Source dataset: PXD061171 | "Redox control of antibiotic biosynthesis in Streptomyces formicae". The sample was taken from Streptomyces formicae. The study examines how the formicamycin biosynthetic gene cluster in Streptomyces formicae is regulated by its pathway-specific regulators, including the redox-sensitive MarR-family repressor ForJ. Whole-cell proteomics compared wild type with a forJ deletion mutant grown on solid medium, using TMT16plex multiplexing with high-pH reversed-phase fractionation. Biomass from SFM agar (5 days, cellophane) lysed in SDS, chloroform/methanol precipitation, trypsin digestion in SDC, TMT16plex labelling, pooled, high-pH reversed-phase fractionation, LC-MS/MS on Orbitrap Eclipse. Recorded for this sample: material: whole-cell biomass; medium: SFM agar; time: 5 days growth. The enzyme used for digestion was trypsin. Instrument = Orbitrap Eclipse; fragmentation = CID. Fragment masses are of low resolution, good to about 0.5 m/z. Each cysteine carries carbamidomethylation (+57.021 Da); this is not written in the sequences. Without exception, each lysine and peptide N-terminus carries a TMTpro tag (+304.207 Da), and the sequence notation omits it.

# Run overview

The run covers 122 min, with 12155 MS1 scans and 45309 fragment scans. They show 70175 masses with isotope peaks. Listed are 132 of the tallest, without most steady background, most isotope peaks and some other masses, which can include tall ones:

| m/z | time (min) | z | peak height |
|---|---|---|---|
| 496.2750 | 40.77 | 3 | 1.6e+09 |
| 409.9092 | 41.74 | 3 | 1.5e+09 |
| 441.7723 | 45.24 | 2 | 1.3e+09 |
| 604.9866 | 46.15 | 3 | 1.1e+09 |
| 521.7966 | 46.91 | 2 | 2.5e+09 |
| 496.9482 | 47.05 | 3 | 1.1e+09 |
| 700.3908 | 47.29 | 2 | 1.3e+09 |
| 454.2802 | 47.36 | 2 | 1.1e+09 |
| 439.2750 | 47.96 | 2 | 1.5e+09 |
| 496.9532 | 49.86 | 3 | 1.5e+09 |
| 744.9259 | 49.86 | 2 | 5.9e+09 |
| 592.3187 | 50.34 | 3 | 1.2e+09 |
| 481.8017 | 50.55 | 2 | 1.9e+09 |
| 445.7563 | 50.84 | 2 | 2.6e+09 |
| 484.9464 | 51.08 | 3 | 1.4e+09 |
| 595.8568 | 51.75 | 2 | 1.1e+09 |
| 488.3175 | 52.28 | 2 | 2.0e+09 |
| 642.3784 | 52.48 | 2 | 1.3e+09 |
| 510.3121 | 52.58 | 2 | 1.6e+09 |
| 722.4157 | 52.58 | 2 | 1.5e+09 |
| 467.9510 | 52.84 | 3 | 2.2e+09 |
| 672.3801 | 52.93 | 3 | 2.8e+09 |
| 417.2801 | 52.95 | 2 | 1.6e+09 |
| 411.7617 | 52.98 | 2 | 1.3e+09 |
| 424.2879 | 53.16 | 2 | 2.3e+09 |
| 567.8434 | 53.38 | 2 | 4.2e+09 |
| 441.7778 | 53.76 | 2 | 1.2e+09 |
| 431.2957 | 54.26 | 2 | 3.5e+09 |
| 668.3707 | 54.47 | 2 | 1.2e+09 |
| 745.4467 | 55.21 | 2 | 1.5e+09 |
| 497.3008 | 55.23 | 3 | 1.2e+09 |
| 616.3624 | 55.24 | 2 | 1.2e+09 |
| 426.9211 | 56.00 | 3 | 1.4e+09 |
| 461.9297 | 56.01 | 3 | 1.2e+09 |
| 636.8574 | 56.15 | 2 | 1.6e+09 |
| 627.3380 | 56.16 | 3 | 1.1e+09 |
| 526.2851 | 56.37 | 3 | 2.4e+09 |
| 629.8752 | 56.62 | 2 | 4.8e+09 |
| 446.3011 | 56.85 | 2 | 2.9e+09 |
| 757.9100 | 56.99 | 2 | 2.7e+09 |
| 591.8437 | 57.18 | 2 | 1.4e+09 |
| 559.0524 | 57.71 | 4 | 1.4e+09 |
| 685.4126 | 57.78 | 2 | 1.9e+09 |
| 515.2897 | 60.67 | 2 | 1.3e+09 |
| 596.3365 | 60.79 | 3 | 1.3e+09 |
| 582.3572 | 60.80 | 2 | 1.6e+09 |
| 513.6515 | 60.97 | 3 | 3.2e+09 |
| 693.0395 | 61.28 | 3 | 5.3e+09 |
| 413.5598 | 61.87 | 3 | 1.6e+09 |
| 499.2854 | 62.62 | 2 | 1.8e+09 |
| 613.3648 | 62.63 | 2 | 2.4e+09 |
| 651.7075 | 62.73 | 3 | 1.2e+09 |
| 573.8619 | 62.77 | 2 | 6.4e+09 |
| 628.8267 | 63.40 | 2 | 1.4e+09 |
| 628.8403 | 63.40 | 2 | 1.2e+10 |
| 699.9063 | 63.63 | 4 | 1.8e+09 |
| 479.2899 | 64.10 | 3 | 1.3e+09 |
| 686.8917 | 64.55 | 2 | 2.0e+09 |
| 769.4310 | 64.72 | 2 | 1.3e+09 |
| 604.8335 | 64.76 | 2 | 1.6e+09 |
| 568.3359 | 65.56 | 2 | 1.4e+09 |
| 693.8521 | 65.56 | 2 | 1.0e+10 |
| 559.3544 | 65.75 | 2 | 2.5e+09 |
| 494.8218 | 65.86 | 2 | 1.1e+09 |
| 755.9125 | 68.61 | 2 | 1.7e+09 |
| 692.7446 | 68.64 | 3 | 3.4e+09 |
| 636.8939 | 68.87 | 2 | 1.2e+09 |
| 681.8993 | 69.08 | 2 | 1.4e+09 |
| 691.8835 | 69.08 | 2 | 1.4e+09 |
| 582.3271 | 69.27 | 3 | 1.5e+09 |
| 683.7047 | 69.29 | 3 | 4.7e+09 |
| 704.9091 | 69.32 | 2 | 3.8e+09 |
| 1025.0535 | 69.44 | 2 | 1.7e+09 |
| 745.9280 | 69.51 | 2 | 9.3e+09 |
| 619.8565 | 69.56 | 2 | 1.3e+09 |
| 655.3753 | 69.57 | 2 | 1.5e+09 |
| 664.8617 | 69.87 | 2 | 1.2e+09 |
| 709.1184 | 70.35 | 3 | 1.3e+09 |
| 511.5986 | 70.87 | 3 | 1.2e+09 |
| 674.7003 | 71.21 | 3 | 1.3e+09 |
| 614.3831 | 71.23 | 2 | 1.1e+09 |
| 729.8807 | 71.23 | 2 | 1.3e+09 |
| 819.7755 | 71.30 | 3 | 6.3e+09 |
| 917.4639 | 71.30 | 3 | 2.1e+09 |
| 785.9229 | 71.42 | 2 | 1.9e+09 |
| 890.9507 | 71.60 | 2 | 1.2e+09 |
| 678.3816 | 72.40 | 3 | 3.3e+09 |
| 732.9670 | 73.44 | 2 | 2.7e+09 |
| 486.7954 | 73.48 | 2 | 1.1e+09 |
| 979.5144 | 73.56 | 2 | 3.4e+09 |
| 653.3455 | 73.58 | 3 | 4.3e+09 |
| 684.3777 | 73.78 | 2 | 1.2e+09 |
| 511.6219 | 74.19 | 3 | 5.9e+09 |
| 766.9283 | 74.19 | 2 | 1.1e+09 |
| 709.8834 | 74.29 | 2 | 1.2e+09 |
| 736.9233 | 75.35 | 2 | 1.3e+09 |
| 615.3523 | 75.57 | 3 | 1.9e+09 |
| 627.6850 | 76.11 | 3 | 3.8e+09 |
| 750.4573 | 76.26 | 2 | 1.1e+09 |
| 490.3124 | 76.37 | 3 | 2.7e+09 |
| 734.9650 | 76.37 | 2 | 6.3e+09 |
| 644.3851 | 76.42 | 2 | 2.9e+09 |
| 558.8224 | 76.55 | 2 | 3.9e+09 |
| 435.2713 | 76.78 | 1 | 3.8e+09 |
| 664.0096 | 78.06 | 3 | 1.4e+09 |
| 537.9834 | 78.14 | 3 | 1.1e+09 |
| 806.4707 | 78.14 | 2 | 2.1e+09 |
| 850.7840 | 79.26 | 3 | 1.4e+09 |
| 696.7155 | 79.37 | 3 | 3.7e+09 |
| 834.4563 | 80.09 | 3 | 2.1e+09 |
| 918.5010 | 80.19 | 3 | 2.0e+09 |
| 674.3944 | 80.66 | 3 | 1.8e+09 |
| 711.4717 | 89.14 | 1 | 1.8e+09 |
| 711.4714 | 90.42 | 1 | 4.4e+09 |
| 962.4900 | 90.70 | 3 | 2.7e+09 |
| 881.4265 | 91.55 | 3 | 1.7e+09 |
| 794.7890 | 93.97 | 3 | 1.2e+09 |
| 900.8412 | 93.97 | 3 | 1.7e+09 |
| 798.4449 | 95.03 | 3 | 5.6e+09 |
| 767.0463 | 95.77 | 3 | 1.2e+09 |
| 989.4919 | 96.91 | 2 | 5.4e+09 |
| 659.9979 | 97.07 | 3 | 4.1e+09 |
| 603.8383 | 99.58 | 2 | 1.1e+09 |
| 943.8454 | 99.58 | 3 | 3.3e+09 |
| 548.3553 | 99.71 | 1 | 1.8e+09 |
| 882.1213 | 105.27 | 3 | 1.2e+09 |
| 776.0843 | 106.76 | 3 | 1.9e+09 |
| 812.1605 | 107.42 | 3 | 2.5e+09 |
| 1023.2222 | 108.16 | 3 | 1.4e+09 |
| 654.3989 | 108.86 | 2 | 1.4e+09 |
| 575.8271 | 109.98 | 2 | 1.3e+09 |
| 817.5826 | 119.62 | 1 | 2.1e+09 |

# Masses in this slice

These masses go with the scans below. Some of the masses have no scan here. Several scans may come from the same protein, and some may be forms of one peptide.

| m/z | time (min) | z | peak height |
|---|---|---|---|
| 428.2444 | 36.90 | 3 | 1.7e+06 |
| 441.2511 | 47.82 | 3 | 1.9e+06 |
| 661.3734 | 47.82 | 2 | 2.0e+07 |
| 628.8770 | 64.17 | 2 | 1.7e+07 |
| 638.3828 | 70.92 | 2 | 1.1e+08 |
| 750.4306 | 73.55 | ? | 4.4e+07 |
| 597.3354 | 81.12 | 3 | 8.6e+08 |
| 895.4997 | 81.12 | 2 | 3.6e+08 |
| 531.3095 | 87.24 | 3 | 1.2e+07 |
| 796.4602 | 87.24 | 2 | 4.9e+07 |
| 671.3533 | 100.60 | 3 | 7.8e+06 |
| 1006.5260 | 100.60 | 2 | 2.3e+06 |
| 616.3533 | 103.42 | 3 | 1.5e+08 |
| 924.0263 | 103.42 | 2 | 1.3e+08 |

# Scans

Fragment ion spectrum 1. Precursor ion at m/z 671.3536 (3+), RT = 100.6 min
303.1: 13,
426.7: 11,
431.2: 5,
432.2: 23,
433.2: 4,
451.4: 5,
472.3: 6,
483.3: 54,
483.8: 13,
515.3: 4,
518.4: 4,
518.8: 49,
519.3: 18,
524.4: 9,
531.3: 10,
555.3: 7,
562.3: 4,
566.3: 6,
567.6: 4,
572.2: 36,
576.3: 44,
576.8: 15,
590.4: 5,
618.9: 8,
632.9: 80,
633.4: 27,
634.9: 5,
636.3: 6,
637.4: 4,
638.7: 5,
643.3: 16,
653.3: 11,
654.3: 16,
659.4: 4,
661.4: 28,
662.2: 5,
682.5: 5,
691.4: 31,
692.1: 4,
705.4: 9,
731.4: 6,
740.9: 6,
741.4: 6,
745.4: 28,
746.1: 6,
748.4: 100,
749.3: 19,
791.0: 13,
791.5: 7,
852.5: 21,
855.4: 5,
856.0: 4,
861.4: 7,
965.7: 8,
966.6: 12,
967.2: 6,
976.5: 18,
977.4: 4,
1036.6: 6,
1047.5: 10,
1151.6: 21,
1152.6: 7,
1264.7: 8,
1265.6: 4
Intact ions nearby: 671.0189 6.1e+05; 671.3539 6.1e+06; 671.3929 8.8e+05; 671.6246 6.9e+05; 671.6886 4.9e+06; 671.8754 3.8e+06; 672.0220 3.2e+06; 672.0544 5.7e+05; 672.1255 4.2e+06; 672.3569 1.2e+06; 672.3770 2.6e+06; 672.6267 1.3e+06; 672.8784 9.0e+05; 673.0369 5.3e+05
Assigned peaks: y6 = 748.4, b9++ = 632.9, b6++ = 483.3, b7++ = 518.8, b8++ = 576.3, y5 = 691.4, b10++ = 661.4, y3 = 432.2, b8 = 1151.6, b5 = 852.5, y6 13C = 749.3, y8 = 976.5, y11++ = 654.3, b12++ = 791.0, y2 = 303.1, b5++ = 426.7, y4 = 531.3, y9 = 1047.5, y9++ = 524.4, b4 = 705.4, b6 = 965.7, b9 = 1264.7, b8 13C = 1152.6, y7 = 861.4, b11++ = 741.4, b7 = 1036.6, y6-NH3 = 731.4, b13++ = 855.4, y7++ = 431.2, b3 = 590.4, b9 13C = 1265.6, y9-H2O++ = 515.3, y3 13C = 433.2, y8 13C = 977.4, a3 = 562.3
Proposed peptide: TALDFLADIGCVEQR (0.99)

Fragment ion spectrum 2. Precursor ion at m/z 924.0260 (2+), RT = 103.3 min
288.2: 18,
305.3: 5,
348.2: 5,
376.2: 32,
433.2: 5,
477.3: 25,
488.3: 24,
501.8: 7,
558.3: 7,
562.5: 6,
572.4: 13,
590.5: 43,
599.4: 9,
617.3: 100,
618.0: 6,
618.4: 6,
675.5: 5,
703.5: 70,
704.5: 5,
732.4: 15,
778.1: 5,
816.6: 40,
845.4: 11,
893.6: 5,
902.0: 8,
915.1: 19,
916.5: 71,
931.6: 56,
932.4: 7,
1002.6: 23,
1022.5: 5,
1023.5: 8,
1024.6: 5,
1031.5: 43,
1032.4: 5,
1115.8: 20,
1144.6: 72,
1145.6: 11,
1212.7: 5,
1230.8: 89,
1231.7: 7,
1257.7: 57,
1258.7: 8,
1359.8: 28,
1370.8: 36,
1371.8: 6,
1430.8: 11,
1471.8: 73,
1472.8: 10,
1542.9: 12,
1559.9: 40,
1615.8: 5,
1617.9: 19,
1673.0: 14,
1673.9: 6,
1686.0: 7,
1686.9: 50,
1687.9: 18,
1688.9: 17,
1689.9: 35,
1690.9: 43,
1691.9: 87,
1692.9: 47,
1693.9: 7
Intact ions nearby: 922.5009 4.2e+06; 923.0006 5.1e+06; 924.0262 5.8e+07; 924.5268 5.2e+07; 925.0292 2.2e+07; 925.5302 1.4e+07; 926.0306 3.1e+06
Assigned peaks: y5 = 617.3, b9 = 1230.8, y13 = 1471.8, y10 = 1144.6, y8 = 916.5, b4 = 703.5, y11 = 1257.7, b6 = 931.6, b3 = 590.5, y9 = 1031.5, b5 = 816.6, b12 = 1559.9, y12 = 1370.8, b1 = 376.2, b10 = 1359.8, b2 = 477.3, y4 = 488.3, b7 = 1002.6, b8 = 1115.8, p-H2O++ = 915.1, y2 = 288.2, y6 = 732.4, b13 = 1673.0, b3-H2O = 572.4, b12-NH3 = 1542.9, y7 = 845.4, y10 13C = 1145.6, b11 = 1430.8, y13 13C = 1472.8, y5-H2O = 599.4, y11 13C = 1258.7, b9 13C = 1231.7, b6 13C = 932.4, b13 13C = 1673.9, y12 13C = 1371.8, a3 = 562.5, b9-H2O = 1212.7, a1 = 348.2, a4 = 675.5, y9 13C = 1032.4, b4 13C = 704.5
Proposed peptide: ATLIIDALDEAEIR (0.99)

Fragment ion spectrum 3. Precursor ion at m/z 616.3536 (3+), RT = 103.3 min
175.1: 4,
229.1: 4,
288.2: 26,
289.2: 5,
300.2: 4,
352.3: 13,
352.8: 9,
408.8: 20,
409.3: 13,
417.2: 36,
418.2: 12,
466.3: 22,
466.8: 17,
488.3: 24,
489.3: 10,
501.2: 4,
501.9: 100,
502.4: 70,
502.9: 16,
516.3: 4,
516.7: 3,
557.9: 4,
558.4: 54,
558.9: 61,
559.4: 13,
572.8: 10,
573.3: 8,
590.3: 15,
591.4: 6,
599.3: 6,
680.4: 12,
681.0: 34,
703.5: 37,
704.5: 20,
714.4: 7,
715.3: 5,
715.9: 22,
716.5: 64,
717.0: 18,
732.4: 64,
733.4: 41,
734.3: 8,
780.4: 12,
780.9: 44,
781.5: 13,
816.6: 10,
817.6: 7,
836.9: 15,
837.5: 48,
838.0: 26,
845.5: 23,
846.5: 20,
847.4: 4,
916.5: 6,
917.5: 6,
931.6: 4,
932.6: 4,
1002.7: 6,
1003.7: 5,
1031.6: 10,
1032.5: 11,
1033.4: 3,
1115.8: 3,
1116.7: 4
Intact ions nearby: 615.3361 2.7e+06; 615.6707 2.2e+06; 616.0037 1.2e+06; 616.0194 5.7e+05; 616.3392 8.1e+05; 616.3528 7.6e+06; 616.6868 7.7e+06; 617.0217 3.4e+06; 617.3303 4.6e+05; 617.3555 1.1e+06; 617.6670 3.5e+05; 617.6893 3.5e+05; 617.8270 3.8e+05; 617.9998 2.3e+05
The same neutral mass as scan 2, at another charge and at about the same time. Recurring here: that scan's b7, b8, y2, y4, y6, y7, y8 and y9.
Assigned peaks: b7++ = 501.9, y6 = 732.4, b8++ = 558.4, b13++ = 837.5, b12++ = 780.9, b4 = 703.5, y3 = 417.2, y2 = 288.2, y4 = 488.3, y7 = 845.5, b6++ = 466.3, b11++ = 715.9, b5++ = 408.8, b4 13C = 704.5, b3 = 590.3, b4++ = 352.3, y3 13C = 418.2, b10++ = 680.4, b5 = 816.6, y10++ = 572.8, y9 = 1031.6, y4 13C = 489.3, y6-H2O = 714.4, b3 13C = 591.4, y8 = 916.5, y5-H2O = 599.3, b7 = 1002.7, b6 = 931.6, y9++ = 516.3, y1 = 175.1, b8 = 1115.8
Proposed peptide: ATLIIDALDEAEIR (0.99)

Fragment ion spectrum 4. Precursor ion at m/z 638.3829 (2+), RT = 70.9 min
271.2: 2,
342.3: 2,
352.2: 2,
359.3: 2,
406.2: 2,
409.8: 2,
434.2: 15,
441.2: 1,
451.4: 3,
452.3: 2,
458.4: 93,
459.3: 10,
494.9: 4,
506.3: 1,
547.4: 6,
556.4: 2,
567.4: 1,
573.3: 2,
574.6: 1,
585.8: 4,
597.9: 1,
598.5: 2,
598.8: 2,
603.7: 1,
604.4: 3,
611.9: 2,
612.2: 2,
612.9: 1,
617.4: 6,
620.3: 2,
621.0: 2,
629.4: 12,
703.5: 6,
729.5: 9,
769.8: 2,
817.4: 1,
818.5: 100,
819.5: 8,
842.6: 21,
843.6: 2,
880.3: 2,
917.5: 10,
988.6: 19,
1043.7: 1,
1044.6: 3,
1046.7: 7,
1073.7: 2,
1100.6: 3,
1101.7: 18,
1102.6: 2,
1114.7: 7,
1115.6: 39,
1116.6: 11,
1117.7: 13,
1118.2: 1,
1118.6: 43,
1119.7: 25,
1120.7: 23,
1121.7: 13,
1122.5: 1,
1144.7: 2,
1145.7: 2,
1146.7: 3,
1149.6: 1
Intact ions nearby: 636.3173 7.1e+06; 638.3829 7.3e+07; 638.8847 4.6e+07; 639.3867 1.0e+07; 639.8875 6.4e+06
Assigned peaks: b5 = 818.5, y4 = 458.4, y8 = 842.6, b7 = 988.6, b8 = 1101.7, b1 = 434.2, p-H2O++ = 629.4, y4 13C = 459.3, b6 = 917.5, y7 = 729.5, b5 13C = 819.5, b2 = 547.4, b4 = 703.5, b3 = 604.4, y2-NH3 = 271.2, y3-NH3 = 342.3, a1 = 406.2, y5 = 573.3, y8 13C = 843.6, y3 = 359.3, b8 13C = 1102.6
Proposed peptide: ELGVDVALR (0.99)

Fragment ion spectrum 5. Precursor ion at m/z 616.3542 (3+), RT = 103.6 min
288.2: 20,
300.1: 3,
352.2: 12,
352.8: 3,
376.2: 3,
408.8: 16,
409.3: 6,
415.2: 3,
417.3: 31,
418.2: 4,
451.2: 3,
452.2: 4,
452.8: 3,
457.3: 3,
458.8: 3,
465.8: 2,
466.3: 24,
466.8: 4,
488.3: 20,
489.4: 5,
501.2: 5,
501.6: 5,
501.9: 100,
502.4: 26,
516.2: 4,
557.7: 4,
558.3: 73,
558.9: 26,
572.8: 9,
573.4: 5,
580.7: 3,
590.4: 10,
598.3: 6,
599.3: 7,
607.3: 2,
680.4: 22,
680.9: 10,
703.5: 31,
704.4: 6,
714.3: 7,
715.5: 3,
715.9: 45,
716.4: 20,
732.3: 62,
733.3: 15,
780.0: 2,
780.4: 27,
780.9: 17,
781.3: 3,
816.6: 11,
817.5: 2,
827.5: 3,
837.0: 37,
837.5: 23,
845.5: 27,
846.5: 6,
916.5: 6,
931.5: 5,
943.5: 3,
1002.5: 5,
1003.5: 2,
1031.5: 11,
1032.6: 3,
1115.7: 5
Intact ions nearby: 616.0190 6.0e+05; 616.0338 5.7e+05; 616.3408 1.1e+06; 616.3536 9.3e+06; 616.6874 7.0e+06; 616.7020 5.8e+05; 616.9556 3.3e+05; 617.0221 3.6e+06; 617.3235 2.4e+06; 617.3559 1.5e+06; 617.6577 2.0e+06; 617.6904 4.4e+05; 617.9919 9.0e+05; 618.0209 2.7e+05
The same precursor as scan 3 and at about the same time. Recurring here: scan 3's y3, y4, y6, y7, y8, y9, y9++ and y10++.
Assigned peaks: b7++ = 501.9, b8++ = 558.3, y6 = 732.3, b11++ = 715.9, b13++ = 837.0, b4 = 703.5, y3 = 417.3, b12++ = 780.4, y7 = 845.5, b6++ = 466.3, b10++ = 680.4, y4 = 488.3, y2 = 288.2, b5++ = 408.8, y6 13C = 733.3, b4++ = 352.2, y9 = 1031.5, b5 = 816.6, b3 = 590.4, y10++ = 572.8, y6-H2O = 714.3, y5-H2O = 599.3, y7 13C = 846.5, b4 13C = 704.4, y8 = 916.5, y4 13C = 489.4, b6 = 931.5, b8 = 1115.7, y3 13C = 418.2, y9++ = 516.2, y7-H2O = 827.5, y9 13C = 1032.6, y8++ = 458.8, y6-H2O 13C = 715.5, b1 = 376.2, b5 13C = 817.5
Proposed peptide: ATLIIDALDEAEIR (0.99)

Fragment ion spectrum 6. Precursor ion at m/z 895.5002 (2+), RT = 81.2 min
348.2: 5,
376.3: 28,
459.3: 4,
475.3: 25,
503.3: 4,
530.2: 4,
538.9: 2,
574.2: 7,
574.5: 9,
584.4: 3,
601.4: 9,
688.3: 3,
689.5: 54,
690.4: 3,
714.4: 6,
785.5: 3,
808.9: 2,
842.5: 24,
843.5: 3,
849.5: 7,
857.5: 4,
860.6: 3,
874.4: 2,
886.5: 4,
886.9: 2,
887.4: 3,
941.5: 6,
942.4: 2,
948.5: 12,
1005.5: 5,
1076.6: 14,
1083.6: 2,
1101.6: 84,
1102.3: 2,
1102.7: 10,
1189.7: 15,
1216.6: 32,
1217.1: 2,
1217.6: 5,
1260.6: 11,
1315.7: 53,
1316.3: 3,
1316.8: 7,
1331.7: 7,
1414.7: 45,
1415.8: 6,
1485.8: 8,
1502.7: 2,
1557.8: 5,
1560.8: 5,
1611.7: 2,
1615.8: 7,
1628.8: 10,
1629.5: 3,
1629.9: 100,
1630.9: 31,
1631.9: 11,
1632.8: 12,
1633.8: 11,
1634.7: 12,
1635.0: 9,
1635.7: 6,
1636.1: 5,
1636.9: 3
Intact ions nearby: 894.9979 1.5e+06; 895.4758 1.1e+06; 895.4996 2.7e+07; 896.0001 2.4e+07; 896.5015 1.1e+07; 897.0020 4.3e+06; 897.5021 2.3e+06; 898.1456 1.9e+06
Assigned peaks: y11 = 1101.6, b4 = 689.5, y13 = 1315.7, y14 = 1414.7, y12 = 1216.6, b1 = 376.3, b2 = 475.3, y9 = 842.5, b9 = 1189.7, b8 = 1076.6, b6 = 948.5, b10 = 1260.6, y6 = 601.4, b3 = 574.5, b13-NH3 = 1485.8, b5 = 849.5, b14 = 1615.8, b11 = 1331.7, y14 13C = 1415.8, y10 = 941.5, y7 = 714.4, a1 = 348.2, b7 = 1005.5, p-H2O++ = 886.5, y5 = 530.2, y4 = 459.3, b4 13C = 690.4, y9 13C = 843.5, y8 = 785.5, y6-NH3 = 584.4, b13 = 1502.7, y10 13C = 942.4, y11-H2O = 1083.6
Proposed peptide: AVVDCVGALAAGNLR (0.99)

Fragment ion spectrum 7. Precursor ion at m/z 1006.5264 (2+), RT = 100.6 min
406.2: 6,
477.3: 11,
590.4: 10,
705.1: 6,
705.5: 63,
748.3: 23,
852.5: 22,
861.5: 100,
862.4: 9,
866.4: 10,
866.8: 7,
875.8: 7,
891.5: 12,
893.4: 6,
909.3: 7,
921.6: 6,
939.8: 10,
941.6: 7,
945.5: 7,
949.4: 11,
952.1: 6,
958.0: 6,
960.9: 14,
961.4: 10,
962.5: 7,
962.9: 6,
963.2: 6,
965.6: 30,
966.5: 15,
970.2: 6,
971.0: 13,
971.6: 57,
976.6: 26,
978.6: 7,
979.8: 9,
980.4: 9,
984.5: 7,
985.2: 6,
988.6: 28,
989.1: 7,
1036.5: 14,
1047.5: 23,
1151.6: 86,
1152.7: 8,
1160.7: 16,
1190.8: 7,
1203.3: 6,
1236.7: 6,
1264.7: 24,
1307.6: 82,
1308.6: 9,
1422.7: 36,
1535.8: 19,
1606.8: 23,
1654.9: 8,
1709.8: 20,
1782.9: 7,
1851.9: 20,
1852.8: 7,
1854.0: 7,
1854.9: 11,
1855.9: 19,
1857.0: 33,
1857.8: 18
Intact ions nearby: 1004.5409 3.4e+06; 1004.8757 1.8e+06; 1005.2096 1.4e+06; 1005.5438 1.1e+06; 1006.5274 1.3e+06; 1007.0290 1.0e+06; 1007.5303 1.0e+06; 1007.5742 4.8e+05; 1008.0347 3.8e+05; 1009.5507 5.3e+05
The same neutral mass as scan 1, at another charge and at about the same time. The peaks in common include scan 1's b6, b7, b8, b9, y6, y7, y8 and y9.
Assigned peaks: y7 = 861.5, b8 = 1151.6, y11 = 1307.6, b4 = 705.5, y12 = 1422.7, b6 = 965.6, y8 = 976.6, b9 = 1264.7, y6 = 748.3, y14 = 1606.8, y9 = 1047.5, b5 = 852.5, b13 = 1709.8, y13 = 1535.8, y10 = 1160.7, b6 13C = 966.5, b7 = 1036.5, b2 = 477.3, b3 = 590.4, y7 13C = 862.4, y11 13C = 1308.6, b8 13C = 1152.7, b1 = 406.2, a9 = 1236.7
Proposed peptide: TALDFLADIGCVEQR (0.99)

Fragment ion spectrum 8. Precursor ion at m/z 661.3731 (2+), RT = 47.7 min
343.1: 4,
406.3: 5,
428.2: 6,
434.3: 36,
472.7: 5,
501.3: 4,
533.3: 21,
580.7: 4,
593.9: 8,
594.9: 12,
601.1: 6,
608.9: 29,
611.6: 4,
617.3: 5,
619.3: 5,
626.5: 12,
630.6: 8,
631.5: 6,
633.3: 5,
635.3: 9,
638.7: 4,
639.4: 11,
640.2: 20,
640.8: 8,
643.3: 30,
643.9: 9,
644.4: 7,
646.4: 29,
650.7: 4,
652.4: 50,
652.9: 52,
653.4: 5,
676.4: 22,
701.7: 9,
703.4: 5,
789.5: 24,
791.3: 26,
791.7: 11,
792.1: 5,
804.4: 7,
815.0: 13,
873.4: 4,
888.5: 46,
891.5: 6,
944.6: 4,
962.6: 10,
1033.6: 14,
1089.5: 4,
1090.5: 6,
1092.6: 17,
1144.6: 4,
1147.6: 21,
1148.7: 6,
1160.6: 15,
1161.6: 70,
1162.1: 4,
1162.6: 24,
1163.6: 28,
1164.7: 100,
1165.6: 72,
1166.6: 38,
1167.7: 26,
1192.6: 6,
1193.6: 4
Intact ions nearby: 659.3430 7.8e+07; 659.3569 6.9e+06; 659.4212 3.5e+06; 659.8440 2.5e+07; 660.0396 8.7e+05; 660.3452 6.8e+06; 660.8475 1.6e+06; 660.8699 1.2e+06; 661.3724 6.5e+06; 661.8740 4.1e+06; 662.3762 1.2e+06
Assigned peaks: p-H2O++ = 652.4, y9 = 888.5, b1 = 434.3, b3 = 646.4, y8 = 789.5, y7 = 676.4, b9 = 1147.6, b2 = 533.3, b8 = 1033.6, b7 = 962.6, b5 = 804.4, b6 = 891.5, b9 13C = 1148.7, y6 = 619.3, a1 = 406.3, b4 = 703.4, b7-H2O = 944.6, b6-H2O = 873.4, y5-NH3 = 501.3, y3-NH3 = 343.1
Proposed peptide: EVLGTSAANR (0.99)

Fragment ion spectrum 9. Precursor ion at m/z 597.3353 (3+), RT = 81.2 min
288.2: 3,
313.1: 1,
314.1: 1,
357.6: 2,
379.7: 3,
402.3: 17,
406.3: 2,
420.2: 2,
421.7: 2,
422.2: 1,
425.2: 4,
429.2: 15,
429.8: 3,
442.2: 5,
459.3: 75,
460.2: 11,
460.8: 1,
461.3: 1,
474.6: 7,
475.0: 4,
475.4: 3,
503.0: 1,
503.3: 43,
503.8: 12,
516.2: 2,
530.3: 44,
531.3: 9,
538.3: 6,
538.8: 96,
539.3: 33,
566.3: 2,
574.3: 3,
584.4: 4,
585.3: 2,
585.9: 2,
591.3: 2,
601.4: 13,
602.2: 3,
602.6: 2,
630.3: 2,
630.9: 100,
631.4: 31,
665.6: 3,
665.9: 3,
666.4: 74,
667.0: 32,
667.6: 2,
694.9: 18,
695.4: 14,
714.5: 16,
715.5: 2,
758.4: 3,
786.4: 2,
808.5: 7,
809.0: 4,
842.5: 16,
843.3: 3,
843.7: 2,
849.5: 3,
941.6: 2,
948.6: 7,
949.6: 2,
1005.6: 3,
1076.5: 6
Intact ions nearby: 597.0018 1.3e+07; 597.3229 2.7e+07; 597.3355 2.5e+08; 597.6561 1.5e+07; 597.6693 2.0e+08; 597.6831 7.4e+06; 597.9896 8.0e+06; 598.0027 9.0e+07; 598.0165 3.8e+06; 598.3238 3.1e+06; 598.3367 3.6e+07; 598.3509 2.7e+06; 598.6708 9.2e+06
Same neutral mass as scan 6, at another charge and at about the same time. Recurring here: that scan's b7, b8, y4, y5, y6, y7, y9 and y10.
Assigned peaks: b10++ = 630.9, b8++ = 538.8, y4 = 459.3, b11++ = 666.4, y5 = 530.3, b7++ = 503.3, b12++ = 694.9, y3 = 402.3, y7 = 714.5, y9 = 842.5, y6 = 601.4, y4 13C = 460.2, y5 13C = 531.3, b14++ = 808.5, b6 = 948.6, b8 = 1076.5, y4-NH3 = 442.2, y6-NH3 = 584.4, b2 = 475.4, y2 = 288.2, b3 = 574.3, y6 13C = 602.2, b7 = 1005.6, y9 13C = 843.3, b5 = 849.5, b6 13C = 949.6, y7 13C = 715.5, y10 = 941.6, y6-NH3 13C = 585.3
Proposed peptide: AVVDCVGALAAGNLR (0.99)

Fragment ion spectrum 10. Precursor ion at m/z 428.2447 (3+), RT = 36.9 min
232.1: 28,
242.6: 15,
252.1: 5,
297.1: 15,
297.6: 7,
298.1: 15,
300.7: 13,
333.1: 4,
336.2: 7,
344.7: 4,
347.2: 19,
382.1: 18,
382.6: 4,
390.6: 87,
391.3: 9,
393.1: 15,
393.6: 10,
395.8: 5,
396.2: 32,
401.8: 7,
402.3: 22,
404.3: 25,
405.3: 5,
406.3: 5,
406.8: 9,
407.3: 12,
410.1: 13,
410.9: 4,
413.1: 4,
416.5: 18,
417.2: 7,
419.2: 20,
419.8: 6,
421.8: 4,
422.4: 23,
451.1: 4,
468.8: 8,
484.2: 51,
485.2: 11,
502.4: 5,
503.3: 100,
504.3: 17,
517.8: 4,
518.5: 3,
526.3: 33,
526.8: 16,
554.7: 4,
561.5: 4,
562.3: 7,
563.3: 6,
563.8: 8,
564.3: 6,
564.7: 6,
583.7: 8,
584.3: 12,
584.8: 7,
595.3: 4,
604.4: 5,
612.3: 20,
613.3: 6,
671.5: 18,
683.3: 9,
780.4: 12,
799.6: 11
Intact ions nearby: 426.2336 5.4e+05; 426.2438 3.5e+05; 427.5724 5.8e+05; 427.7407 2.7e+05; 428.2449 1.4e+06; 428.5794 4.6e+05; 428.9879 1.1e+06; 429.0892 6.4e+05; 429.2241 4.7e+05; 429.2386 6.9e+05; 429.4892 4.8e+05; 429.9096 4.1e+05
Assigned peaks: b2 = 503.3, y7++ = 390.6, y4 = 484.2, b7++ = 526.3, y2 = 232.1, b1 = 404.3, p-H2O+++ = 422.4, y5 = 612.3, y3 = 347.2, b4 = 671.5, b2 13C = 504.3, y4++ = 242.6, y7 = 780.4, b5 = 799.6, y4 13C = 485.2, y6 = 683.3, b6++ = 468.8, b4++ = 336.2, y5 13C = 613.3, b1 13C = 405.3, y5-NH3 = 595.3
Proposed peptide: VVPAQHDGR (0.99)

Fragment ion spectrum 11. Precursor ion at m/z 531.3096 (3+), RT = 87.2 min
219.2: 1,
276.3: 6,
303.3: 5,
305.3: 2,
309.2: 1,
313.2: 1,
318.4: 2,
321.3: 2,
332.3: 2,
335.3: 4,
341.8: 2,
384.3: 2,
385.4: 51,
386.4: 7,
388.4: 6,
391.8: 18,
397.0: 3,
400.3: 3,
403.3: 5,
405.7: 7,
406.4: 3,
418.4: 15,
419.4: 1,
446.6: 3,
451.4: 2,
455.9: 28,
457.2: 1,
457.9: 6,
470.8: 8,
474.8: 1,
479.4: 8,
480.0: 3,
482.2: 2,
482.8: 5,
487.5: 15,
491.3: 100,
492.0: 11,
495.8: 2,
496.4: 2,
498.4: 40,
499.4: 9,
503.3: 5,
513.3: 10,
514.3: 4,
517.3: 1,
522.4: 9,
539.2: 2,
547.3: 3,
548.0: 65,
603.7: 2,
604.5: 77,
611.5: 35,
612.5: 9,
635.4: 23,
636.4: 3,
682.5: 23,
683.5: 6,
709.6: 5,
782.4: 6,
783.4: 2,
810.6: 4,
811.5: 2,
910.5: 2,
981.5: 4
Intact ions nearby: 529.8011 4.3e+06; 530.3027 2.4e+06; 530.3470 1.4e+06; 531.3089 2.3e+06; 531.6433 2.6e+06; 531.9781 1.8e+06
Assigned peaks: b6++ = 491.3, b8++ = 604.5, b7++ = 548.0, y3 = 385.4, y4 = 498.4, y5 = 611.5, b5++ = 455.9, b3 = 635.4, y6 = 682.5, b4++ = 391.8, y5 13C = 612.5, y4 13C = 499.4, y8++ = 479.4, y7++ = 405.7, y3 13C = 386.4, y6 13C = 683.5, b4 = 782.4, b10++ = 709.6, b6 = 981.5, y7 = 810.6, b3 13C = 636.4, b5 = 910.5, b4 13C = 783.4, y7 13C = 811.5
Proposed peptide: NSEFQALLPIR (0.99)

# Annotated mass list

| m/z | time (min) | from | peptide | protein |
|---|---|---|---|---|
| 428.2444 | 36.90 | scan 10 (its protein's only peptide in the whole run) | VVPAQHDGR | Outer membrane protein romA (A0A291QJZ2) (rests on one peptide) |
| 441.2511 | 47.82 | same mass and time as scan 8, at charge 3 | EVLGTSAANR | DNA topoisomerase (ATP-hydrolyzing) (A0A291QHL7) |
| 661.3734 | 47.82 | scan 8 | EVLGTSAANR | DNA topoisomerase (ATP-hydrolyzing) (A0A291QHL7) |
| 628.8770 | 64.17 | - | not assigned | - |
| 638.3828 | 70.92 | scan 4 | ELGVDVALR | DNA topoisomerase (ATP-hydrolyzing) (A0A291QHL7) |
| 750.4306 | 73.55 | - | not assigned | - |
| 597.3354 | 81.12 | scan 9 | AVVDCVGALAAGNLR | Uncharacterized protein (A0A291QIL1) |
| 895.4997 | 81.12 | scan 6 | AVVDCVGALAAGNLR | Uncharacterized protein (A0A291QIL1) |
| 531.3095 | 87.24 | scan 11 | NSEFQALLPIR | DNA topoisomerase (ATP-hydrolyzing) (A0A291QHL7) |
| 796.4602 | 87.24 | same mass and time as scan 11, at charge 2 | NSEFQALLPIR | DNA topoisomerase (ATP-hydrolyzing) (A0A291QHL7) |
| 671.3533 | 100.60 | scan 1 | TALDFLADIGCVEQR | Uncharacterized protein (A0A291QBZ8) |
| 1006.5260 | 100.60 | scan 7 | TALDFLADIGCVEQR | Uncharacterized protein (A0A291QBZ8) |
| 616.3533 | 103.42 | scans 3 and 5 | ATLIIDALDEAEIR | Uncharacterized protein (A0A291QBZ8) |
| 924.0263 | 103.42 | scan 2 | ATLIIDALDEAEIR | Uncharacterized protein (A0A291QBZ8) |

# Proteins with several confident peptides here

- Scans 1, 2, 3, 5 and 7: 2 peptides of Uncharacterized protein (KY5_4213, A0A291QBZ8). These scans cover residues 118-131 and 661-675 of its 720 residues.
- Scans 4, 8 and 11: 3 peptides of DNA topoisomerase (ATP-hydrolyzing) (KY5_5956, A0A291QHL7). These scans cover residues 307-315, 396-405 and 499-509 of its 707 residues.